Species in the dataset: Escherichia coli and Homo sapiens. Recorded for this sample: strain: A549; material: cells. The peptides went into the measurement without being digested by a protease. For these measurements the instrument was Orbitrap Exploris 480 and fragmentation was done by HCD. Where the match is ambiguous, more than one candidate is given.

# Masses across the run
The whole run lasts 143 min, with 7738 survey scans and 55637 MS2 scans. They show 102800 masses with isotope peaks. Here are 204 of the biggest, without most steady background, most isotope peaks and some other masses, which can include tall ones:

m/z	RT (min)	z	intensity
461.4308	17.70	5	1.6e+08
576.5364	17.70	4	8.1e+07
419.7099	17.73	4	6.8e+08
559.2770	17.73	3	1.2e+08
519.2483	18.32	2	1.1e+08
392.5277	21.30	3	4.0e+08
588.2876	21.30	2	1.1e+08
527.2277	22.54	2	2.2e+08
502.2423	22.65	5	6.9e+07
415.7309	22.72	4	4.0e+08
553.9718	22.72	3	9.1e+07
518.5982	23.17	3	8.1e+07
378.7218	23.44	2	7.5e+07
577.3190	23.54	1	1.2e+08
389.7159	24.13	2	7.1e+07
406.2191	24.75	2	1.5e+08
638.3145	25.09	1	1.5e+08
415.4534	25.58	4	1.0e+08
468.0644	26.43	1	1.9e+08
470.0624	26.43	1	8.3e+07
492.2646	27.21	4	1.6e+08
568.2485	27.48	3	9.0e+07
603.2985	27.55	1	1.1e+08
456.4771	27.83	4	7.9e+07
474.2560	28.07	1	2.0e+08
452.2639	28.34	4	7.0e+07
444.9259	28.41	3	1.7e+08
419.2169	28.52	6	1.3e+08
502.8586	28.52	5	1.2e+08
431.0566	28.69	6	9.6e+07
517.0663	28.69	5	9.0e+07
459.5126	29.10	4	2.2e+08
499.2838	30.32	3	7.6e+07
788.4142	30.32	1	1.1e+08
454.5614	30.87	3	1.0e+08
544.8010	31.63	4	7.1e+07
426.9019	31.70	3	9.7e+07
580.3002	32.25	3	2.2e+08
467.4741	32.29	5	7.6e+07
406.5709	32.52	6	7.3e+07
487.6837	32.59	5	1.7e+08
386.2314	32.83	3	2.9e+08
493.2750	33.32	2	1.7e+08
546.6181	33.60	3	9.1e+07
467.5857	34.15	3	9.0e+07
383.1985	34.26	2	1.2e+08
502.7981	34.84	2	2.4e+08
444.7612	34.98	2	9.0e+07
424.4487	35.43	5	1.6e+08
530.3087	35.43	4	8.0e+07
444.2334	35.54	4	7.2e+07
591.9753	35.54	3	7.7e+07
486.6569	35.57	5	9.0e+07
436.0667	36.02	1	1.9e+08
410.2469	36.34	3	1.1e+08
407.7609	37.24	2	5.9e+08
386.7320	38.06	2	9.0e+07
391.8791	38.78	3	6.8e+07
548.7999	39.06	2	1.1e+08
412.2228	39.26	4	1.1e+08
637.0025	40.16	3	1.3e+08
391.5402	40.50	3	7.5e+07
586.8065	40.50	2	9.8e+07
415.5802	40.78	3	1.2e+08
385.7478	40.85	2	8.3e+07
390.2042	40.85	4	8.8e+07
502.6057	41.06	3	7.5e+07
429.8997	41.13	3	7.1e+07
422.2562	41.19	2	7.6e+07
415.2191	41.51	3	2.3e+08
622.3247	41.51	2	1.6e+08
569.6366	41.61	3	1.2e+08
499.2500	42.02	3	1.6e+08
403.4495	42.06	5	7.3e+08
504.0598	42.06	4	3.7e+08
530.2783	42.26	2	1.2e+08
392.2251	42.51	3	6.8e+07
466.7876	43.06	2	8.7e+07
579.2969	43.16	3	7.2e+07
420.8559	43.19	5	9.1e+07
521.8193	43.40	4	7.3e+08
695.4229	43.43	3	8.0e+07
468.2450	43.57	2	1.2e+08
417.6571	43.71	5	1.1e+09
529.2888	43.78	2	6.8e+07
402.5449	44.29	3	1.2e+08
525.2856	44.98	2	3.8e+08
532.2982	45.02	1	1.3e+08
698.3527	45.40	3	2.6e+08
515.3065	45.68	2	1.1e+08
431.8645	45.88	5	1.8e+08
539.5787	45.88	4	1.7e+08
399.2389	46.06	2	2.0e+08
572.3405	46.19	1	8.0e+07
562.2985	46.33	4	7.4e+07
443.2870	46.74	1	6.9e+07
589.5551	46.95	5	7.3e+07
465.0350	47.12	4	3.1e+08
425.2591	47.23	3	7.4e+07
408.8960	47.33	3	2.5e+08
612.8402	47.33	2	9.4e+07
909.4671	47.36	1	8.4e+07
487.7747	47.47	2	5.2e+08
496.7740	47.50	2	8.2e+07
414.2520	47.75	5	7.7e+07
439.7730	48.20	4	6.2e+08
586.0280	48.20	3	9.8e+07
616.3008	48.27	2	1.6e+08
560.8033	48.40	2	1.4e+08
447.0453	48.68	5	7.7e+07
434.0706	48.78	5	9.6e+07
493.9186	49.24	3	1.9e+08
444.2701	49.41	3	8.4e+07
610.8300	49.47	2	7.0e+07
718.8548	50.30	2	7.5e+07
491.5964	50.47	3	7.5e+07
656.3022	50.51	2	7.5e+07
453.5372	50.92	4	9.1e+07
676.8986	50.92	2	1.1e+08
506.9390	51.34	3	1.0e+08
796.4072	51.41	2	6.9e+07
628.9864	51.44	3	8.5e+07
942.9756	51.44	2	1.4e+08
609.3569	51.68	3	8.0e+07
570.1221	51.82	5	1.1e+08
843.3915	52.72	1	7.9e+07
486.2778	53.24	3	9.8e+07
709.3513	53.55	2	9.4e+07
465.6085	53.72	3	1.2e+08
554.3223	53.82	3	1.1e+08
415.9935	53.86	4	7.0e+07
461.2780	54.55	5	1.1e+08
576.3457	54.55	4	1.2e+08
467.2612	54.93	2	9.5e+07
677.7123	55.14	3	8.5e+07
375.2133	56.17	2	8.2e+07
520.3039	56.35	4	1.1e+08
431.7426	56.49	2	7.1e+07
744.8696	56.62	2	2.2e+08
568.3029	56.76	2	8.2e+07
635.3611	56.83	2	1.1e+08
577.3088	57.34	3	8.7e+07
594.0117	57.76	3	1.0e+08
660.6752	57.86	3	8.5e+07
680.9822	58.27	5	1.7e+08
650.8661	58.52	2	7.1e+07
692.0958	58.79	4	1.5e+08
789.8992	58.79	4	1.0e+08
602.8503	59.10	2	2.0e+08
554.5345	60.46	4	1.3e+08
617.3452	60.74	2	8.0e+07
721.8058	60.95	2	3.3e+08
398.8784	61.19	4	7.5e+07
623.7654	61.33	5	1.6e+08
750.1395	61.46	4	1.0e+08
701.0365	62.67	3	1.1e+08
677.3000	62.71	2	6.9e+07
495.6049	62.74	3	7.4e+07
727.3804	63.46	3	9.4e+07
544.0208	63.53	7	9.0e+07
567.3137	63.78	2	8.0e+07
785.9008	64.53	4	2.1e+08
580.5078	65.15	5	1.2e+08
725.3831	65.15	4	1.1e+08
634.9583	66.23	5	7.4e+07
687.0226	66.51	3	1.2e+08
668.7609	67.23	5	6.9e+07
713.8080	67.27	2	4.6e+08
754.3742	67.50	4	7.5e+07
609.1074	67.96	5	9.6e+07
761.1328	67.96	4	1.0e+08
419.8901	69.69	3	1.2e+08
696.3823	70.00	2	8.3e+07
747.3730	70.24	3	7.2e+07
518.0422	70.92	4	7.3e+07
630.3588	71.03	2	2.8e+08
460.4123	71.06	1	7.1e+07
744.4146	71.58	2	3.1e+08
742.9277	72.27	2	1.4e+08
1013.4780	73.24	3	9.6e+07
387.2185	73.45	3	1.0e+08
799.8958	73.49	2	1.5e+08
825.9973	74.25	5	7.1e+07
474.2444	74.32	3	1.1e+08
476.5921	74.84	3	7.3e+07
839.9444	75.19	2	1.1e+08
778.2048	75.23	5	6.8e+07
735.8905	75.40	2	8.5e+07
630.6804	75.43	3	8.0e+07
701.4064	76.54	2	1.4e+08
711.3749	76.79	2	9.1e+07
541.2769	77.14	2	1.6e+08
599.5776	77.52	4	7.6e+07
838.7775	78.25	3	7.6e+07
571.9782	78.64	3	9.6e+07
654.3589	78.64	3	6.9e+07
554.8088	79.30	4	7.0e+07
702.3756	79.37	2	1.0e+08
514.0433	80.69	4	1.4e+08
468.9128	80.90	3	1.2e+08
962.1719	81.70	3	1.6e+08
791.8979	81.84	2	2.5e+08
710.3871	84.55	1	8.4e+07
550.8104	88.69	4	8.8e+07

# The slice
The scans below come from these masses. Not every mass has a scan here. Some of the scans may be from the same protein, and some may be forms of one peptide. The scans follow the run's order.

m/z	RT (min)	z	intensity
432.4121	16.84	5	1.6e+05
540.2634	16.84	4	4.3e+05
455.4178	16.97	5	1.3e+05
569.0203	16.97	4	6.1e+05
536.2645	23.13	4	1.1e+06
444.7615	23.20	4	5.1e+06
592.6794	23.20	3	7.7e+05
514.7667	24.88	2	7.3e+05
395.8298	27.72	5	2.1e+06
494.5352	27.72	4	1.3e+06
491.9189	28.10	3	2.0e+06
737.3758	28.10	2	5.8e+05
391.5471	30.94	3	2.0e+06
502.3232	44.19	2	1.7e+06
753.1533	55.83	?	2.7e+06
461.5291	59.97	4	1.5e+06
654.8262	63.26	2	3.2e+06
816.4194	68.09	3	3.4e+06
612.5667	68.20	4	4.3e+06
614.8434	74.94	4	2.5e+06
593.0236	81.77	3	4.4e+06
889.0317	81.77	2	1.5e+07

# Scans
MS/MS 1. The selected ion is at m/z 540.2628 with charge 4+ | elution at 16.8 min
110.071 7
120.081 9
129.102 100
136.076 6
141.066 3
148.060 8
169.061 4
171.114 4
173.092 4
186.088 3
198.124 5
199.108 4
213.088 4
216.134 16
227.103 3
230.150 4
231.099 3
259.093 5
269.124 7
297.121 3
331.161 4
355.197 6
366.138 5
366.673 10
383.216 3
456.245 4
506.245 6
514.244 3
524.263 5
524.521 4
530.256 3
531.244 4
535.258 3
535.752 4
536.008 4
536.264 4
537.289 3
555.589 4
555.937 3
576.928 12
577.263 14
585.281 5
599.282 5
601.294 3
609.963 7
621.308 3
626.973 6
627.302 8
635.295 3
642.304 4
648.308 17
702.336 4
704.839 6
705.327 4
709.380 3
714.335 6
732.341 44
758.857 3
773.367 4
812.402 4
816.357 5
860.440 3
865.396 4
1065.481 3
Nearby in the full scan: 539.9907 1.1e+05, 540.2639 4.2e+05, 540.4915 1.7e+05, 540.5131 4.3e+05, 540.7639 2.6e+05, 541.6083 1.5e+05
Explained peaks: y1 +E 148.060, y4 +KTE 506.245, y5 +E 635.295, y6 +P 732.341, y6++ 366.673, y7 +K 860.440, y12++ 704.839, y14++ +SK 812.402, y16+++ +GF 609.963, y17+++ +D 648.308, b2 +SK 216.134, b3 +D 331.161, b5 +GF 535.258, b11++ 599.282, y2-H2O 259.093, y6-H2O 714.335, b2-H2O 198.124, b2-NH3 199.108, parent-CH4SO++++ 524.263, parent-NH3++++ 536.008, int. KPE 355.197, int. TKPE 456.245, imm F 120.081, parent-NH3++++ isotope 536.264
Sequence: SKDGFSKSM[+15.9949]VNTKPEKTEE
Confidence: 99%

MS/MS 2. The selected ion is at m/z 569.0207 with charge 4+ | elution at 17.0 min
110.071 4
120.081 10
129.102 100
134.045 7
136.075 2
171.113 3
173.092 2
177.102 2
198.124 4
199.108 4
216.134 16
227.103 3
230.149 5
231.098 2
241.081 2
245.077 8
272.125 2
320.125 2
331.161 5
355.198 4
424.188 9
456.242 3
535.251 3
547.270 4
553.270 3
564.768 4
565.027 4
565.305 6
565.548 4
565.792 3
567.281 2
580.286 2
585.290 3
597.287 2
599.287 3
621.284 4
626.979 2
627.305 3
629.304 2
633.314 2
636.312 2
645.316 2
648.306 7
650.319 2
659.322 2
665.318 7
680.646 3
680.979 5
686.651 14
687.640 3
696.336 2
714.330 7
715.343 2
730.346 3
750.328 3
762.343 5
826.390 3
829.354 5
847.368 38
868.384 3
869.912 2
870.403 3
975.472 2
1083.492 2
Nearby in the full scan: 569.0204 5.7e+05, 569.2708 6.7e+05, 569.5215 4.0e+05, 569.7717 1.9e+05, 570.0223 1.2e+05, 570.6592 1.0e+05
Against scan 1, the neutral mass is about 115.03 Da heavier. Recurring here: that scan's b2, b3, b5 and b11++. Moved by the same mass, divided by the ion's charge: scan 1's y4 to 621.284 (y5 here), y5 to 750.328 (y6 here), y6 to 847.368 (y7 here), y6++ to 424.188 (y7++ here), y7 to 975.472 (y8 here).
Explained peaks: y1 +D 134.045, y5 621.284, y6 +E 750.328, y7 +P 847.368, y7++ 424.188, y8 +K 975.472, y11++ +VNT 645.316, y13++ +SM[+15.9949] 762.343, y14++ +K 826.390, y15++ +S 869.912, y15+++ 580.286, y16+++ +F 629.304, y17+++ +G 648.306, y18+++ +D 686.651, b2 +SK 216.134, b3 +D 331.161, b5 +GF 535.251, b11++ 599.287, y2-H2O 245.077, y7-H2O 829.354, y11-H2O++ 636.312, y13-CH4SO++ 730.346, b2-H2O 198.124, b2-NH3 199.108, parent-NH3++++ 564.768, int. PE 227.103, int. TK 230.149, int. TE 231.098, int. DGF 320.125, int. KPE 355.198, int. TKPE 456.242, int. PEKTE 585.290, int. PEKTEE 714.330, imm F 120.081
Sequence: SKDGFSKSM[+15.9949]VNTKPEKTEED
Confidence: 99%

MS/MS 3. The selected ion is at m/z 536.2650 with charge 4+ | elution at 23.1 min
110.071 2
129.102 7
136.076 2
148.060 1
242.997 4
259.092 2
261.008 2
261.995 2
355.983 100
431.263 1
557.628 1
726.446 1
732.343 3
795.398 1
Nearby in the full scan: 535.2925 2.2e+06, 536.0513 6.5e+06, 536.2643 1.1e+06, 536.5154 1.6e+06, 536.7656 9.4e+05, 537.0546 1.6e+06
Explained peaks: y1 +E 148.060, y6 732.343, y2-H2O 259.092, y14-H2O++ 795.398
Sequence: SKDGFSKSMVNTKPEKTEE
Confidence: 60%

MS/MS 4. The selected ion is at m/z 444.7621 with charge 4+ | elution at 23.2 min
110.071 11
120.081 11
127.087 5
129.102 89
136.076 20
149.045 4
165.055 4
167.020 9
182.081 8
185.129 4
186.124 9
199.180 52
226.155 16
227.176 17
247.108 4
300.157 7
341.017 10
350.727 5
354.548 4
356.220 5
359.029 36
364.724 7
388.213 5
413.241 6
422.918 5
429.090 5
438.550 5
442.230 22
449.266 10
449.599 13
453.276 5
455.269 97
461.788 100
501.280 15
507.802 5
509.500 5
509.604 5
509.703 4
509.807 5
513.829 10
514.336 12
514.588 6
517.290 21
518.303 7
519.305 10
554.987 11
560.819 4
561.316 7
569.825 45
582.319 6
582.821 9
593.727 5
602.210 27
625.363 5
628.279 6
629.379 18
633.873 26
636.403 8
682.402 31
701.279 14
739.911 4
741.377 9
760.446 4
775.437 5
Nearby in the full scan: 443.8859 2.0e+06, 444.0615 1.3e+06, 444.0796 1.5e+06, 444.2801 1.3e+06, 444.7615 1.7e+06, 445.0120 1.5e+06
Explained peaks: y8++ 461.788, y9++ +D 519.305, y10++ +T 569.825, y11++ +K 633.873, y11+++ 422.918, y12++ +P 682.402, y12+++ 455.269, y13++ +D 739.911, y14++ +A 775.437, y14+++ 517.290, y15+++ +I 554.987, b2 +II 227.176, b4 +AD 413.241, y8-NH3++ 453.276, y10-H2O++ 560.819, y10-NH3++ 561.316, y11-NH3++ 625.363, a2 199.180, int. IA 185.129, int. GK 186.124, int. PK 226.155, int. IAD 300.157, int. DPKT 442.230, imm H 110.071
Sequence: IIADPKTDHRLGKVGR
Confidence: 99%

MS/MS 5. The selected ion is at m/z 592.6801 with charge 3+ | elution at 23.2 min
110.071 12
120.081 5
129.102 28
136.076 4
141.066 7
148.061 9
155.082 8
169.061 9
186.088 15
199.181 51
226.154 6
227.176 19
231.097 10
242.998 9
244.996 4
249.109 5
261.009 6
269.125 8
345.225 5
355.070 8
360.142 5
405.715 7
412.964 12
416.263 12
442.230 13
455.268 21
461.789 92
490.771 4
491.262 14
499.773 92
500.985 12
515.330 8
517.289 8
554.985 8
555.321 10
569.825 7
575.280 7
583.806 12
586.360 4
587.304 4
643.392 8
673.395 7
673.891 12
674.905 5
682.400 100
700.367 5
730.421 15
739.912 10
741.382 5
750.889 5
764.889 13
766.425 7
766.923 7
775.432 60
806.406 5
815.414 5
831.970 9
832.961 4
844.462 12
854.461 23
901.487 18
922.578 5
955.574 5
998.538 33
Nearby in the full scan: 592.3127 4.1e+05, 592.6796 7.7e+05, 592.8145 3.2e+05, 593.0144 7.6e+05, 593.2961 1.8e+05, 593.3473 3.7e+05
Same neutral mass as scan 4, at another charge and at about the same time. Recurring here: that scan's b2, y8++, y10++, y12++, y13++, y14++, y14+++ and y15+++.
Explained peaks: y8 922.578, y8++ 461.789, y10++ +TD 569.825, y12++ +PK 682.400, y13++ +D 739.912, y14++ +A 775.432, y14+++ 517.289, y15++ +I 831.970, y15+++ 554.985, b2 +II 227.176, b8 854.461, y12-H2O++ 673.395, y12-NH3++ 673.891, y14-H2O++ 766.425, y14-NH3++ 766.923, a2 199.181, int. PK 226.154, int. DPKT 442.230, imm H 110.071, y15+++ isotope 555.321
Sequence: IIADPKTDHRLGKVGR
Confidence: 90%

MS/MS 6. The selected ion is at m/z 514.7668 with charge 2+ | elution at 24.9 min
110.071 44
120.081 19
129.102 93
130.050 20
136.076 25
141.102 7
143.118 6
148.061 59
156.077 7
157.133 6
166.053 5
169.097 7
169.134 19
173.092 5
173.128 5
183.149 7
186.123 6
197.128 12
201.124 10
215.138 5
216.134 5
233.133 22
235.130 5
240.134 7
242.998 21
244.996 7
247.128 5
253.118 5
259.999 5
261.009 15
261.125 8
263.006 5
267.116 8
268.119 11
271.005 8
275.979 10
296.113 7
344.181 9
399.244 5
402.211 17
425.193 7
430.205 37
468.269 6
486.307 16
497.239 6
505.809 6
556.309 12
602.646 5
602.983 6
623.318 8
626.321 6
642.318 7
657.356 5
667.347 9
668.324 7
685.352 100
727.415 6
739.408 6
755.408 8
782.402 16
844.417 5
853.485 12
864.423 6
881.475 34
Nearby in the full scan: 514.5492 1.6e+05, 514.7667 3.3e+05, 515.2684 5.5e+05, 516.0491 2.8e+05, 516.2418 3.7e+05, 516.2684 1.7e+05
Explained peaks: y1 +E 148.061, y2 +V 247.128, y3 +P 344.181, b2 +KG 186.123, b5 +LQE 556.309, b6 +E 685.352, b7 +P 782.402, b8 +V 881.475, y1-H2O 130.050, b2-NH3 169.097, b6-H2O 667.347, b6-NH3 668.324, a6 657.356
Sequence: KGLQEEPVE
Confidence: 99%

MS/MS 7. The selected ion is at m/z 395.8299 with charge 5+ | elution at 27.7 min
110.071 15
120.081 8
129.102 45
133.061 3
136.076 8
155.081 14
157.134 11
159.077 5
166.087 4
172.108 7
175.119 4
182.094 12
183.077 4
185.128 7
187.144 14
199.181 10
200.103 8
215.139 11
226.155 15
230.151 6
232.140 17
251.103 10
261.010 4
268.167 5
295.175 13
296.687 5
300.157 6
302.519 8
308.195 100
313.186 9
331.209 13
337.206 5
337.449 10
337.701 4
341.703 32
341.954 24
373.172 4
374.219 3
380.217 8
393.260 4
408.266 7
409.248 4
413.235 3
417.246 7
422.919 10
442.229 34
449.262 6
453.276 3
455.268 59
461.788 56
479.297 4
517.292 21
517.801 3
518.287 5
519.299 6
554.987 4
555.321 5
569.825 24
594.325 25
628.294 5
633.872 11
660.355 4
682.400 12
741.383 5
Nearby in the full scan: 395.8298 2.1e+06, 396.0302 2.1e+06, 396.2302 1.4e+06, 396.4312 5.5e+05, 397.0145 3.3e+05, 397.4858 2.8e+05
Against scan 4, the neutral mass is about 199.09 Da heavier. The peaks in common include that scan's y9++, y10++, y11++, y11+++, y12++, y12+++, y14+++ and y15+++.
Explained peaks: y1 +R 175.119, y2 +G 232.140, y3 +V 331.209, y7++ 393.260, y8++ +H 461.788, y8+++ 308.195, y9++ +D 519.299, y10++ +T 569.825, y10+++ 380.217, y11++ +K 633.872, y11+++ 422.919, y12++ +P 682.400, y12+++ 455.268, y14+++ +AD 517.292, y15+++ +I 554.987, b2 +QA 200.103, b3 +I 313.186, y8-NH3++ 453.276, b2-H2O 182.094, b2-NH3 183.077, b3-H2O 295.175, b4-NH3 409.248, b5-H2O 479.297, b6-H2O 594.325, a2 172.108, int. AI-CO 157.134, int. AI 185.128, int. PK 226.155, int. KT 230.151, int. IAD 300.157, int. DPKT 442.229, imm H 110.071, y15+++ isotope 555.321
Sequence: QAIIADPKTDHRLGKVGR
Confidence: 99%

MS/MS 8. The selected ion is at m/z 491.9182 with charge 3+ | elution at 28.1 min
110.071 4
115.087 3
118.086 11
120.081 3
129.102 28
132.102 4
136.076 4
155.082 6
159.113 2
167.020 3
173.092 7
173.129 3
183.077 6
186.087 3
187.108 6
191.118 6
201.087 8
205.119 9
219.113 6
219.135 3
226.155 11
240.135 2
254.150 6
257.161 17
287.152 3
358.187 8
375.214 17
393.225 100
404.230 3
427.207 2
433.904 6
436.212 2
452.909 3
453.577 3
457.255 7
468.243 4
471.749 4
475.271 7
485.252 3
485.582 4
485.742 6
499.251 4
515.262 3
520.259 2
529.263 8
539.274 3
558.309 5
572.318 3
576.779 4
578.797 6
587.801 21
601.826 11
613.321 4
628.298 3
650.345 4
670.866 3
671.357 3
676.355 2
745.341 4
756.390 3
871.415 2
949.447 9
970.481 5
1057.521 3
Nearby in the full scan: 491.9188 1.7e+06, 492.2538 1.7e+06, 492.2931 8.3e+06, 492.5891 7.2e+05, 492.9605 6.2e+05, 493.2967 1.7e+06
Explained peaks: y1 +V 118.086, y2 +S 205.119, y6 676.355, y9 +TGD 949.447, y10++ +K 539.274, y11++ +P 587.801, b2 +EA 201.087, y2-H2O 187.108, y11-H2O++ 578.797, b2-H2O 183.077, b5-H2O++ 254.150, b11-H2O++ 576.779, a2 173.092, int. PKTGD 499.251, int. PKTGDE 628.298
Sequence: EAVPKTGDEKDVSV
Confidence: 99%

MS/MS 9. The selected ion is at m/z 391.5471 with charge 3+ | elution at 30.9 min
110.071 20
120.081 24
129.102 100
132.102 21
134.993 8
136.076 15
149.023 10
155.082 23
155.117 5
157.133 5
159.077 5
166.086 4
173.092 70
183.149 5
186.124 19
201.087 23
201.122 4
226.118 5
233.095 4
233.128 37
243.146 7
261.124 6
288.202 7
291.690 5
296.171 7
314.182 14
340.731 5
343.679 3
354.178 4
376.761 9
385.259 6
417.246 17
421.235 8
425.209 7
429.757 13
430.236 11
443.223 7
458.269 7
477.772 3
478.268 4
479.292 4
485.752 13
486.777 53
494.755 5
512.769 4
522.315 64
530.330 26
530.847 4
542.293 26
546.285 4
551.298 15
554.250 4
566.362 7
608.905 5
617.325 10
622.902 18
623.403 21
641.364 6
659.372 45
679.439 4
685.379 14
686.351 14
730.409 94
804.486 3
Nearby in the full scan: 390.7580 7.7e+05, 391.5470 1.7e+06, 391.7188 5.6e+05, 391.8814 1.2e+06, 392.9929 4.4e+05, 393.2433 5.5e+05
Explained peaks: y1 +L 132.102, y2 +R 288.202, y3 +E 417.246, y4 +L 530.330, y5 +E 659.372, y6 +A 730.409, y7++ +K 429.757, y8++ +G 458.269, y9++ +G 486.777, y10++ +E 551.298, b2 +AE 201.087, b5 +GGK 443.223, y5-H2O 641.364, y9-H2O++ 477.772, y9-NH3++ 478.268, y10-H2O++ 542.293, a2 173.092, int. GK 186.124, int. GGK 243.146, int. GGKA 314.182
Sequence: AEGGKAELERL
Confidence: 99%

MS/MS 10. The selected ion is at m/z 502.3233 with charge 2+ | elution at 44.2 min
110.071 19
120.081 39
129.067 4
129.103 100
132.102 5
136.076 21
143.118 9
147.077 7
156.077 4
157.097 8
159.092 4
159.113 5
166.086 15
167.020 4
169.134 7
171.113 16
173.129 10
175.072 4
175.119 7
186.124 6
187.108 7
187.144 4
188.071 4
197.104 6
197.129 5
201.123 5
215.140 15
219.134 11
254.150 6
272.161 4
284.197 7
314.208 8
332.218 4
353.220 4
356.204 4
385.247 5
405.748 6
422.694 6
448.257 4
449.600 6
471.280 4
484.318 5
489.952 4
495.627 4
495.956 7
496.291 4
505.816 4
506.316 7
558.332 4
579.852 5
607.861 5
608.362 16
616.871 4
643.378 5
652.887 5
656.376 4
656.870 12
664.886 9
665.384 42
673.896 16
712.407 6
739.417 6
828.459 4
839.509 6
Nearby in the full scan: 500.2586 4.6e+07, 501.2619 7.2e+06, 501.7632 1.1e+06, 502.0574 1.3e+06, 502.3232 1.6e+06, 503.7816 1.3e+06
Explained peaks: nothing assigned
Sequence: no peptide assigned

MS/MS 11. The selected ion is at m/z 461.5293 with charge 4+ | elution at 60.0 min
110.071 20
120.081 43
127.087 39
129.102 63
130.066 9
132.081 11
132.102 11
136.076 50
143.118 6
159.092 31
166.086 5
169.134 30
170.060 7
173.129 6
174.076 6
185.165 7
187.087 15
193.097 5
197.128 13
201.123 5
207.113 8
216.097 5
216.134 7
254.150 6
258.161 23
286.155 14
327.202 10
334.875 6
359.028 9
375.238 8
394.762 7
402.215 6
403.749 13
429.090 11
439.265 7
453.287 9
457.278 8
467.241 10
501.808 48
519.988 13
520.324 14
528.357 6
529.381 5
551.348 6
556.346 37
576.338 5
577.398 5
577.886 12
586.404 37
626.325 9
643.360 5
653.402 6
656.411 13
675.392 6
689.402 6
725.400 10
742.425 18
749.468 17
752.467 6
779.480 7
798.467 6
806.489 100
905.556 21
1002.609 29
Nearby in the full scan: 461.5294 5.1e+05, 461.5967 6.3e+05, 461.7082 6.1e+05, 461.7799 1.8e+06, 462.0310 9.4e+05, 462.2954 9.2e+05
Explained peaks: y1 +L 132.102, y4 +IRK 529.381, y5 +G 586.404, y6 +Y 749.468, y6++ 375.238, y7 +G 806.489, y7++ 403.749, y8 +V 905.556, y8++ 453.287, y9 +P 1002.609, y9++ 501.808, y9+++ 334.875, y10++ +V 551.348, y15++ 779.480, y15+++ 519.988, b2 +VW 286.155, b7 742.425, b7-NH3 725.400, a2 258.161, parent-NH3++++ 457.278, int. VP-CO 169.134, int. VP 197.128, int. GAS 216.097, int. SK 216.134, int. PVG 254.150, imm Y 136.076, imm W 159.092, y15+++ isotope 520.324
Sequence: VWGASKLVPVGYGIRKL
Confidence: 99%

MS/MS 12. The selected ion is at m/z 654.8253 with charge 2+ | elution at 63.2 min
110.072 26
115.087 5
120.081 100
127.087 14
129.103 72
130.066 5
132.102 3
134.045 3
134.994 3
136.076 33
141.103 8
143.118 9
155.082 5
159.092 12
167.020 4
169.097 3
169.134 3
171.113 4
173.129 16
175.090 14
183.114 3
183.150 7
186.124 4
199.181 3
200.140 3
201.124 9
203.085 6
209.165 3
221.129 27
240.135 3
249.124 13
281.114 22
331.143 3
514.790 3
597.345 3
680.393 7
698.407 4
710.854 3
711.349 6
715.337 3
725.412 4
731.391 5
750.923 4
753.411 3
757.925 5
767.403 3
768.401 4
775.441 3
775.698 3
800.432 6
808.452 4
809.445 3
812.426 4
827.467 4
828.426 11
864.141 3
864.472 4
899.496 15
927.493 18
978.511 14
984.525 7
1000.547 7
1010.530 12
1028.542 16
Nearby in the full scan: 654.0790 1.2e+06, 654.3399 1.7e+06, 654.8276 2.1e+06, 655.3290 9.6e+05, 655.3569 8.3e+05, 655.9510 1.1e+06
Explained peaks: y1 +D 134.045, y2 +F 281.114, y8 978.511, b2 +AM 203.085, b3 +Q 331.143, b6 +PRM 715.337, b7 +L 828.426, b8 +V 927.493, b9 +T 1028.542, b9-H2O 1010.530, a2 175.090, a7 800.432, a8 899.496, a9 1000.547, int. PRMLVT 698.407, imm F 120.081
Sequence: AMQPRMLVTFD
Confidence: 90%

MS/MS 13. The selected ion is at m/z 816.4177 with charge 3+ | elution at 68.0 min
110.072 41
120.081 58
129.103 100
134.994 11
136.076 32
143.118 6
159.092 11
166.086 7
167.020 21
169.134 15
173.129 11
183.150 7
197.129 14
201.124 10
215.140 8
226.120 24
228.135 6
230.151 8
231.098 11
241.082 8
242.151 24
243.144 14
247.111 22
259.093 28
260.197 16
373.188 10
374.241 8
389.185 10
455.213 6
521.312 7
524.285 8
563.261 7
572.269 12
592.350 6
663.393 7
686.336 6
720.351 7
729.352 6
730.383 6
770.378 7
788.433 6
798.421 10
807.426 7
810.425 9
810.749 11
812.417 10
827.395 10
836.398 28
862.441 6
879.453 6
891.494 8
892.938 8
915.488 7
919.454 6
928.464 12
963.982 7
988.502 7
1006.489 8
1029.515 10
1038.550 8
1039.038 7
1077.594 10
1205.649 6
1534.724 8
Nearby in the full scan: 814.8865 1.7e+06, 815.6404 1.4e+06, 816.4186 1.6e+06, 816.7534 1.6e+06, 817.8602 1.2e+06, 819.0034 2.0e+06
Explained peaks: y2 +KI 260.197, y3 +N 374.241, y4 +F 521.312, y5 +A 592.350, y6 +A 663.393, y8 +DI 891.494, y10 +SV 1077.594, y11 +Q 1205.649, y18++ 1038.550, b2 +EE 259.093, b8 1006.489, b9++ +H 572.269, b12++ +VQS 729.352, b14++ +VD 836.398, b15++ +I 892.938, b16++ +A 928.464, b17++ +A 963.982, b2-H2O 241.082, b4-H2O 455.213, b6-H2O 730.383, b9-H2O++ 563.261, b12-H2O++ 720.351, b13-NH3++ 770.378, b14-H2O++ 827.395, b16-H2O++ 919.454, a2 231.098, parent-H2O+++ 810.425, parent-NH3+++ 810.749, int. IT-H2O 197.129, int. IT 215.140, int. VQ 228.135, int. TK 230.151, int. NK 243.144, imm H 110.072, imm F 120.081
Sequence: EEITKFEEHVQSVDIAAFNKI
Confidence: 99%

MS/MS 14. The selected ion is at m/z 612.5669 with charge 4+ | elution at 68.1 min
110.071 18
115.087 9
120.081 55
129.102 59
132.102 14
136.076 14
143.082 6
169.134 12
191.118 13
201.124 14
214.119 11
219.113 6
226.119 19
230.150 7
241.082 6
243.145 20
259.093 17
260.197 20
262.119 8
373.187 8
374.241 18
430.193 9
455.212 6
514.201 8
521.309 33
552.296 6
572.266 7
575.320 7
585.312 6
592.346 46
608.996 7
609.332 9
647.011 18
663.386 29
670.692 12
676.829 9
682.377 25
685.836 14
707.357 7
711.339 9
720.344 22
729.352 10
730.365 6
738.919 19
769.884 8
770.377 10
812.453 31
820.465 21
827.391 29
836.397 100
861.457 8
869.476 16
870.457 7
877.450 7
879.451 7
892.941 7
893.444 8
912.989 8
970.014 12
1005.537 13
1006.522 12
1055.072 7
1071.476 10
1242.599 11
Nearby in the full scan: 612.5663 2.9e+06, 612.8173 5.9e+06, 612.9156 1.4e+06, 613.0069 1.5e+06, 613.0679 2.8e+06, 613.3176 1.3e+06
Same neutral mass as scan 13, in a different charge state and at about the same time. Shared peaks include scan 13's b12++, b14++, b15++, y2, y3, y4, y5 and y6.
Explained peaks: y1 +I 132.102, y2 +K 260.197, y3 +N 374.241, y4 +F 521.309, y5 +A 592.346, y6 +A 663.386, b2 +EE 259.093, b9++ 572.266, b10 +V 1242.599, b11++ +Q 685.836, b12++ +S 729.352, b14++ +VD 836.397, b15++ +I 892.941, y5-NH3 575.320, b2-H2O 241.082, b4-H2O 455.212, b11-H2O++ 676.829, b12-H2O++ 720.344, b13-H2O++ 769.884, b13-NH3++ 770.377, b14-H2O++ 827.391, int. AA-CO 115.087, int. AA 143.082, int. AF-CO 191.118, int. AF 219.113, int. TK 230.150, int. NK 243.145, int. FN 262.119, int. QSVD 430.193, imm H 110.071, imm F 120.081, b15++ isotope 893.444
Sequence: EEITKFEEHVQSVDIAAFNKI
Confidence: 99%

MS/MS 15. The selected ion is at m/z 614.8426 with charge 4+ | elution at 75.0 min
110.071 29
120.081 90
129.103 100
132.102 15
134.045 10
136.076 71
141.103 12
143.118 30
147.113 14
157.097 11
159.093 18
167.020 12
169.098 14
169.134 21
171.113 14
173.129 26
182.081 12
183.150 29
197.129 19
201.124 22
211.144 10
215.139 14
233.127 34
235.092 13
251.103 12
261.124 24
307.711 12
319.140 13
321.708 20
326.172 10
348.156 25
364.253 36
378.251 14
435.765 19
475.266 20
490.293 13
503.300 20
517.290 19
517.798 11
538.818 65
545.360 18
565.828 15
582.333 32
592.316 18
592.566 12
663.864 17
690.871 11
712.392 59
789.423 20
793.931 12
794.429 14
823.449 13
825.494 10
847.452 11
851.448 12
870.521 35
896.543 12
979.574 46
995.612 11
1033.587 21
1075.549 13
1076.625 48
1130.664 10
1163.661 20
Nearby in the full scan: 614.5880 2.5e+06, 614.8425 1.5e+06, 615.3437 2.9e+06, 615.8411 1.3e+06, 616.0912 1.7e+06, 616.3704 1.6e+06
Explained peaks: y1 +K 147.113, y8 979.574, y8++ 490.293, y9 +P 1076.625, y9++ 538.818, y10 +S 1163.661, y10++ 582.333, y11++ +Y 663.864, y12++ +P 712.392, y12+++ 475.266, y13++ +Y 793.931, y14++ +D 851.448, b4 545.360, b5++ +P 321.708, b6++ +I 378.251, b7 +D 870.521, b7++ 435.765, b8 +Y 1033.587, b8++ 517.290, b9++ +P 565.828, b11++ +YS 690.871, b14++ +PPA 823.449, y1-H2O 129.103, int. PA-CO 141.103, int. PA 169.098, int. PI-CO 183.150, int. LT-H2O 197.129, int. PI 211.144, int. LT 215.139, int. YP-CO 233.127, int. YS 251.103, int. YP 261.124, int. PID 326.172, int. PYS 348.156, imm F 120.081, imm Y 136.076, y13++ isotope 794.429
Sequence: RLKFPIDYPYSPPAFRFLTK
Confidence: 99%

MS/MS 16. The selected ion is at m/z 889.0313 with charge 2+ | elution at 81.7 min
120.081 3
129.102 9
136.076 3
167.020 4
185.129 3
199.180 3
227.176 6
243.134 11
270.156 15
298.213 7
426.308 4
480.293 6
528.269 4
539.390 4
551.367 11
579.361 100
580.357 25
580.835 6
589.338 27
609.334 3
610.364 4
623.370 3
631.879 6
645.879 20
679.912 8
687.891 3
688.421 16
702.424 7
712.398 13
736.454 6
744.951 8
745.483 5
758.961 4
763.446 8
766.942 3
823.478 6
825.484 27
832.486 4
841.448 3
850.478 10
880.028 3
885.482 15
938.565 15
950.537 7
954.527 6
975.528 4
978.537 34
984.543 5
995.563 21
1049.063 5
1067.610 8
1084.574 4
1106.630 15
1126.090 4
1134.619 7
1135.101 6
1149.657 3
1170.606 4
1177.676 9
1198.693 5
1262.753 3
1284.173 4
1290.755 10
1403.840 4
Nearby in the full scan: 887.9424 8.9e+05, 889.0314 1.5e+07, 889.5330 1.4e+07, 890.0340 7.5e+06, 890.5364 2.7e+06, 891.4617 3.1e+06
Explained peaks: b2 +[+42.0106]-AR 270.156, b4 +PL 480.293, b5 +V 579.361, b7 +PS 763.446, b8 +S 850.478, b9 +Q 978.537, b10 +K 1106.630, b11 +A 1177.676, b11++ 589.338, b12 +L 1290.755, b12++ 645.879, b13 +L 1403.840, b13++ 702.424, b14++ +L 758.961, b15++ +E 823.478, y2-H2O 243.134, a5 551.367, a9 950.537, a12 1262.753, parent-H2O++ 880.028, int. AL 185.129, int. LL-CO 199.180, int. LL 227.176, int. ALL 298.213, int. KALL 426.308
Sequence: [+42.0106]-ARPLVPSSQKALLLEL
Confidence: 99%

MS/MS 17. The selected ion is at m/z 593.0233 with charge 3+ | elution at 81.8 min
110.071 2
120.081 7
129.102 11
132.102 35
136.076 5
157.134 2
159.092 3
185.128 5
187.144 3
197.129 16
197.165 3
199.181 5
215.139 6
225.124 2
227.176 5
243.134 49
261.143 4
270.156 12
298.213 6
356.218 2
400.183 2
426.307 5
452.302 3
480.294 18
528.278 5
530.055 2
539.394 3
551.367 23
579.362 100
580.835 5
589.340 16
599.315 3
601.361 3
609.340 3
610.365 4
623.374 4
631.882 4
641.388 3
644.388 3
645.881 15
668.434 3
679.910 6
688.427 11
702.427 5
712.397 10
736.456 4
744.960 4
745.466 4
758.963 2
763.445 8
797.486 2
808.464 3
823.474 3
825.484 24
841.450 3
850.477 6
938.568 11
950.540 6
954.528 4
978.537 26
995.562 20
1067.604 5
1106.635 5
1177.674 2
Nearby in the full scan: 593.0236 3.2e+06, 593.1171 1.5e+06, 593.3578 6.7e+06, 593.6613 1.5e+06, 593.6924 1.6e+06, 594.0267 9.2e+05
The same neutral mass as scan 16, at another charge and at about the same time. Recurring here: scan 16's b8, b9, b10, b11, b11++, b12++, b13++ and b14++.
Explained peaks: y1 +L 132.102, y2 +E 261.143, b2 +[+42.0106]-AR 270.156, b4 +PL 480.294, b5 +V 579.362, b7 +PS 763.445, b8 +S 850.477, b9 +Q 978.537, b10 +K 1106.635, b11 +A 1177.674, b11++ 589.340, b12++ +L 645.881, b13++ +L 702.427, b14++ +L 758.963, y2-H2O 243.134, y3-H2O 356.218, a4 452.302, a5 551.367, a9 950.540, int. AL-CO 157.134, int. AL 185.128, int. VP 197.129, int. LL-CO 199.181, int. LL 227.176, int. ALL 298.213, int. PSSQ 400.183, int. KALL 426.307, int. PSSQK 528.278, int. PSSQKA 599.315
Sequence: [+42.0106]-ARPLVPSSQKALLLEL
Confidence: 99%

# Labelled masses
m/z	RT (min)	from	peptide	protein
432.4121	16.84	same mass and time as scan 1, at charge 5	SKDGFSKSM[+15.9949]VNTKPEKTEE	CDC37
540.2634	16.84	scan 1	SKDGFSKSM[+15.9949]VNTKPEKTEE	CDC37
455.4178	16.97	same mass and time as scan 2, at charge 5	SKDGFSKSM[+15.9949]VNTKPEKTEED	CDC37
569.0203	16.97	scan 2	SKDGFSKSM[+15.9949]VNTKPEKTEED	CDC37
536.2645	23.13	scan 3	SKDGFSKSMVNTKPEKTEE (uncertain)	CDC37, if the peptide is right
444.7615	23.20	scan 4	IIADPKTDHRLGKVGR	RTRAF
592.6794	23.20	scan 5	IIADPKTDHRLGKVGR	RTRAF
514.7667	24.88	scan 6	KGLQEEPVE	CDC34
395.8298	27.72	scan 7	QAIIADPKTDHRLGKVGR	RTRAF
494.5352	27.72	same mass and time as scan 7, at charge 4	QAIIADPKTDHRLGKVGR	RTRAF
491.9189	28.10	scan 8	EAVPKTGDEKDVSV	CDC37
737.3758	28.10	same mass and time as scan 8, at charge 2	EAVPKTGDEKDVSV	CDC37
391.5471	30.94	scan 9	AEGGKAELERL	CDC37
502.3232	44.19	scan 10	unlabelled	-
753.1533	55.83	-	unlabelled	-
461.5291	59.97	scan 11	VWGASKLVPVGYGIRKL	EEF1D
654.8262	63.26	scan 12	AMQPRMLVTFD	-
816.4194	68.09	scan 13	EEITKFEEHVQSVDIAAFNKI	EEF1D
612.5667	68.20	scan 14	EEITKFEEHVQSVDIAAFNKI	EEF1D
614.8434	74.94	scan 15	RLKFPIDYPYSPPAFRFLTK	CDC34
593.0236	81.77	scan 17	[+42.0106]-ARPLVPSSQKALLLEL	CDC34
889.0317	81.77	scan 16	[+42.0106]-ARPLVPSSQKALLLEL	CDC34

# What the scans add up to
- Scans 1, 2, 8 and 9: 4 peptides of Hsp90 co-chaperone Cdc37 (CDC37, Q16543). These scans cover residues 74-84, 120-139 and 365-378 of its 378 residues. Scan 3 may belong here too.
- Scans 4, 5 and 7: 2 peptides of RNA transcription, translation and transport factor protein (RTRAF, Q9Y224). These scans cover residues 227-244 of its 244 residues.
- Scans 6, 15, 16 and 17: 3 peptides of Ubiquitin-conjugating enzyme E2 R1 (CDC34, P49427). These scans cover residues 2-26 and 61-80 of its 236 residues.
- Scans 11, 13 and 14: 2 peptides of Elongation factor 1-delta (EEF1D, P29692). These scans cover residues 227-243 and 261-281 of its 281 residues.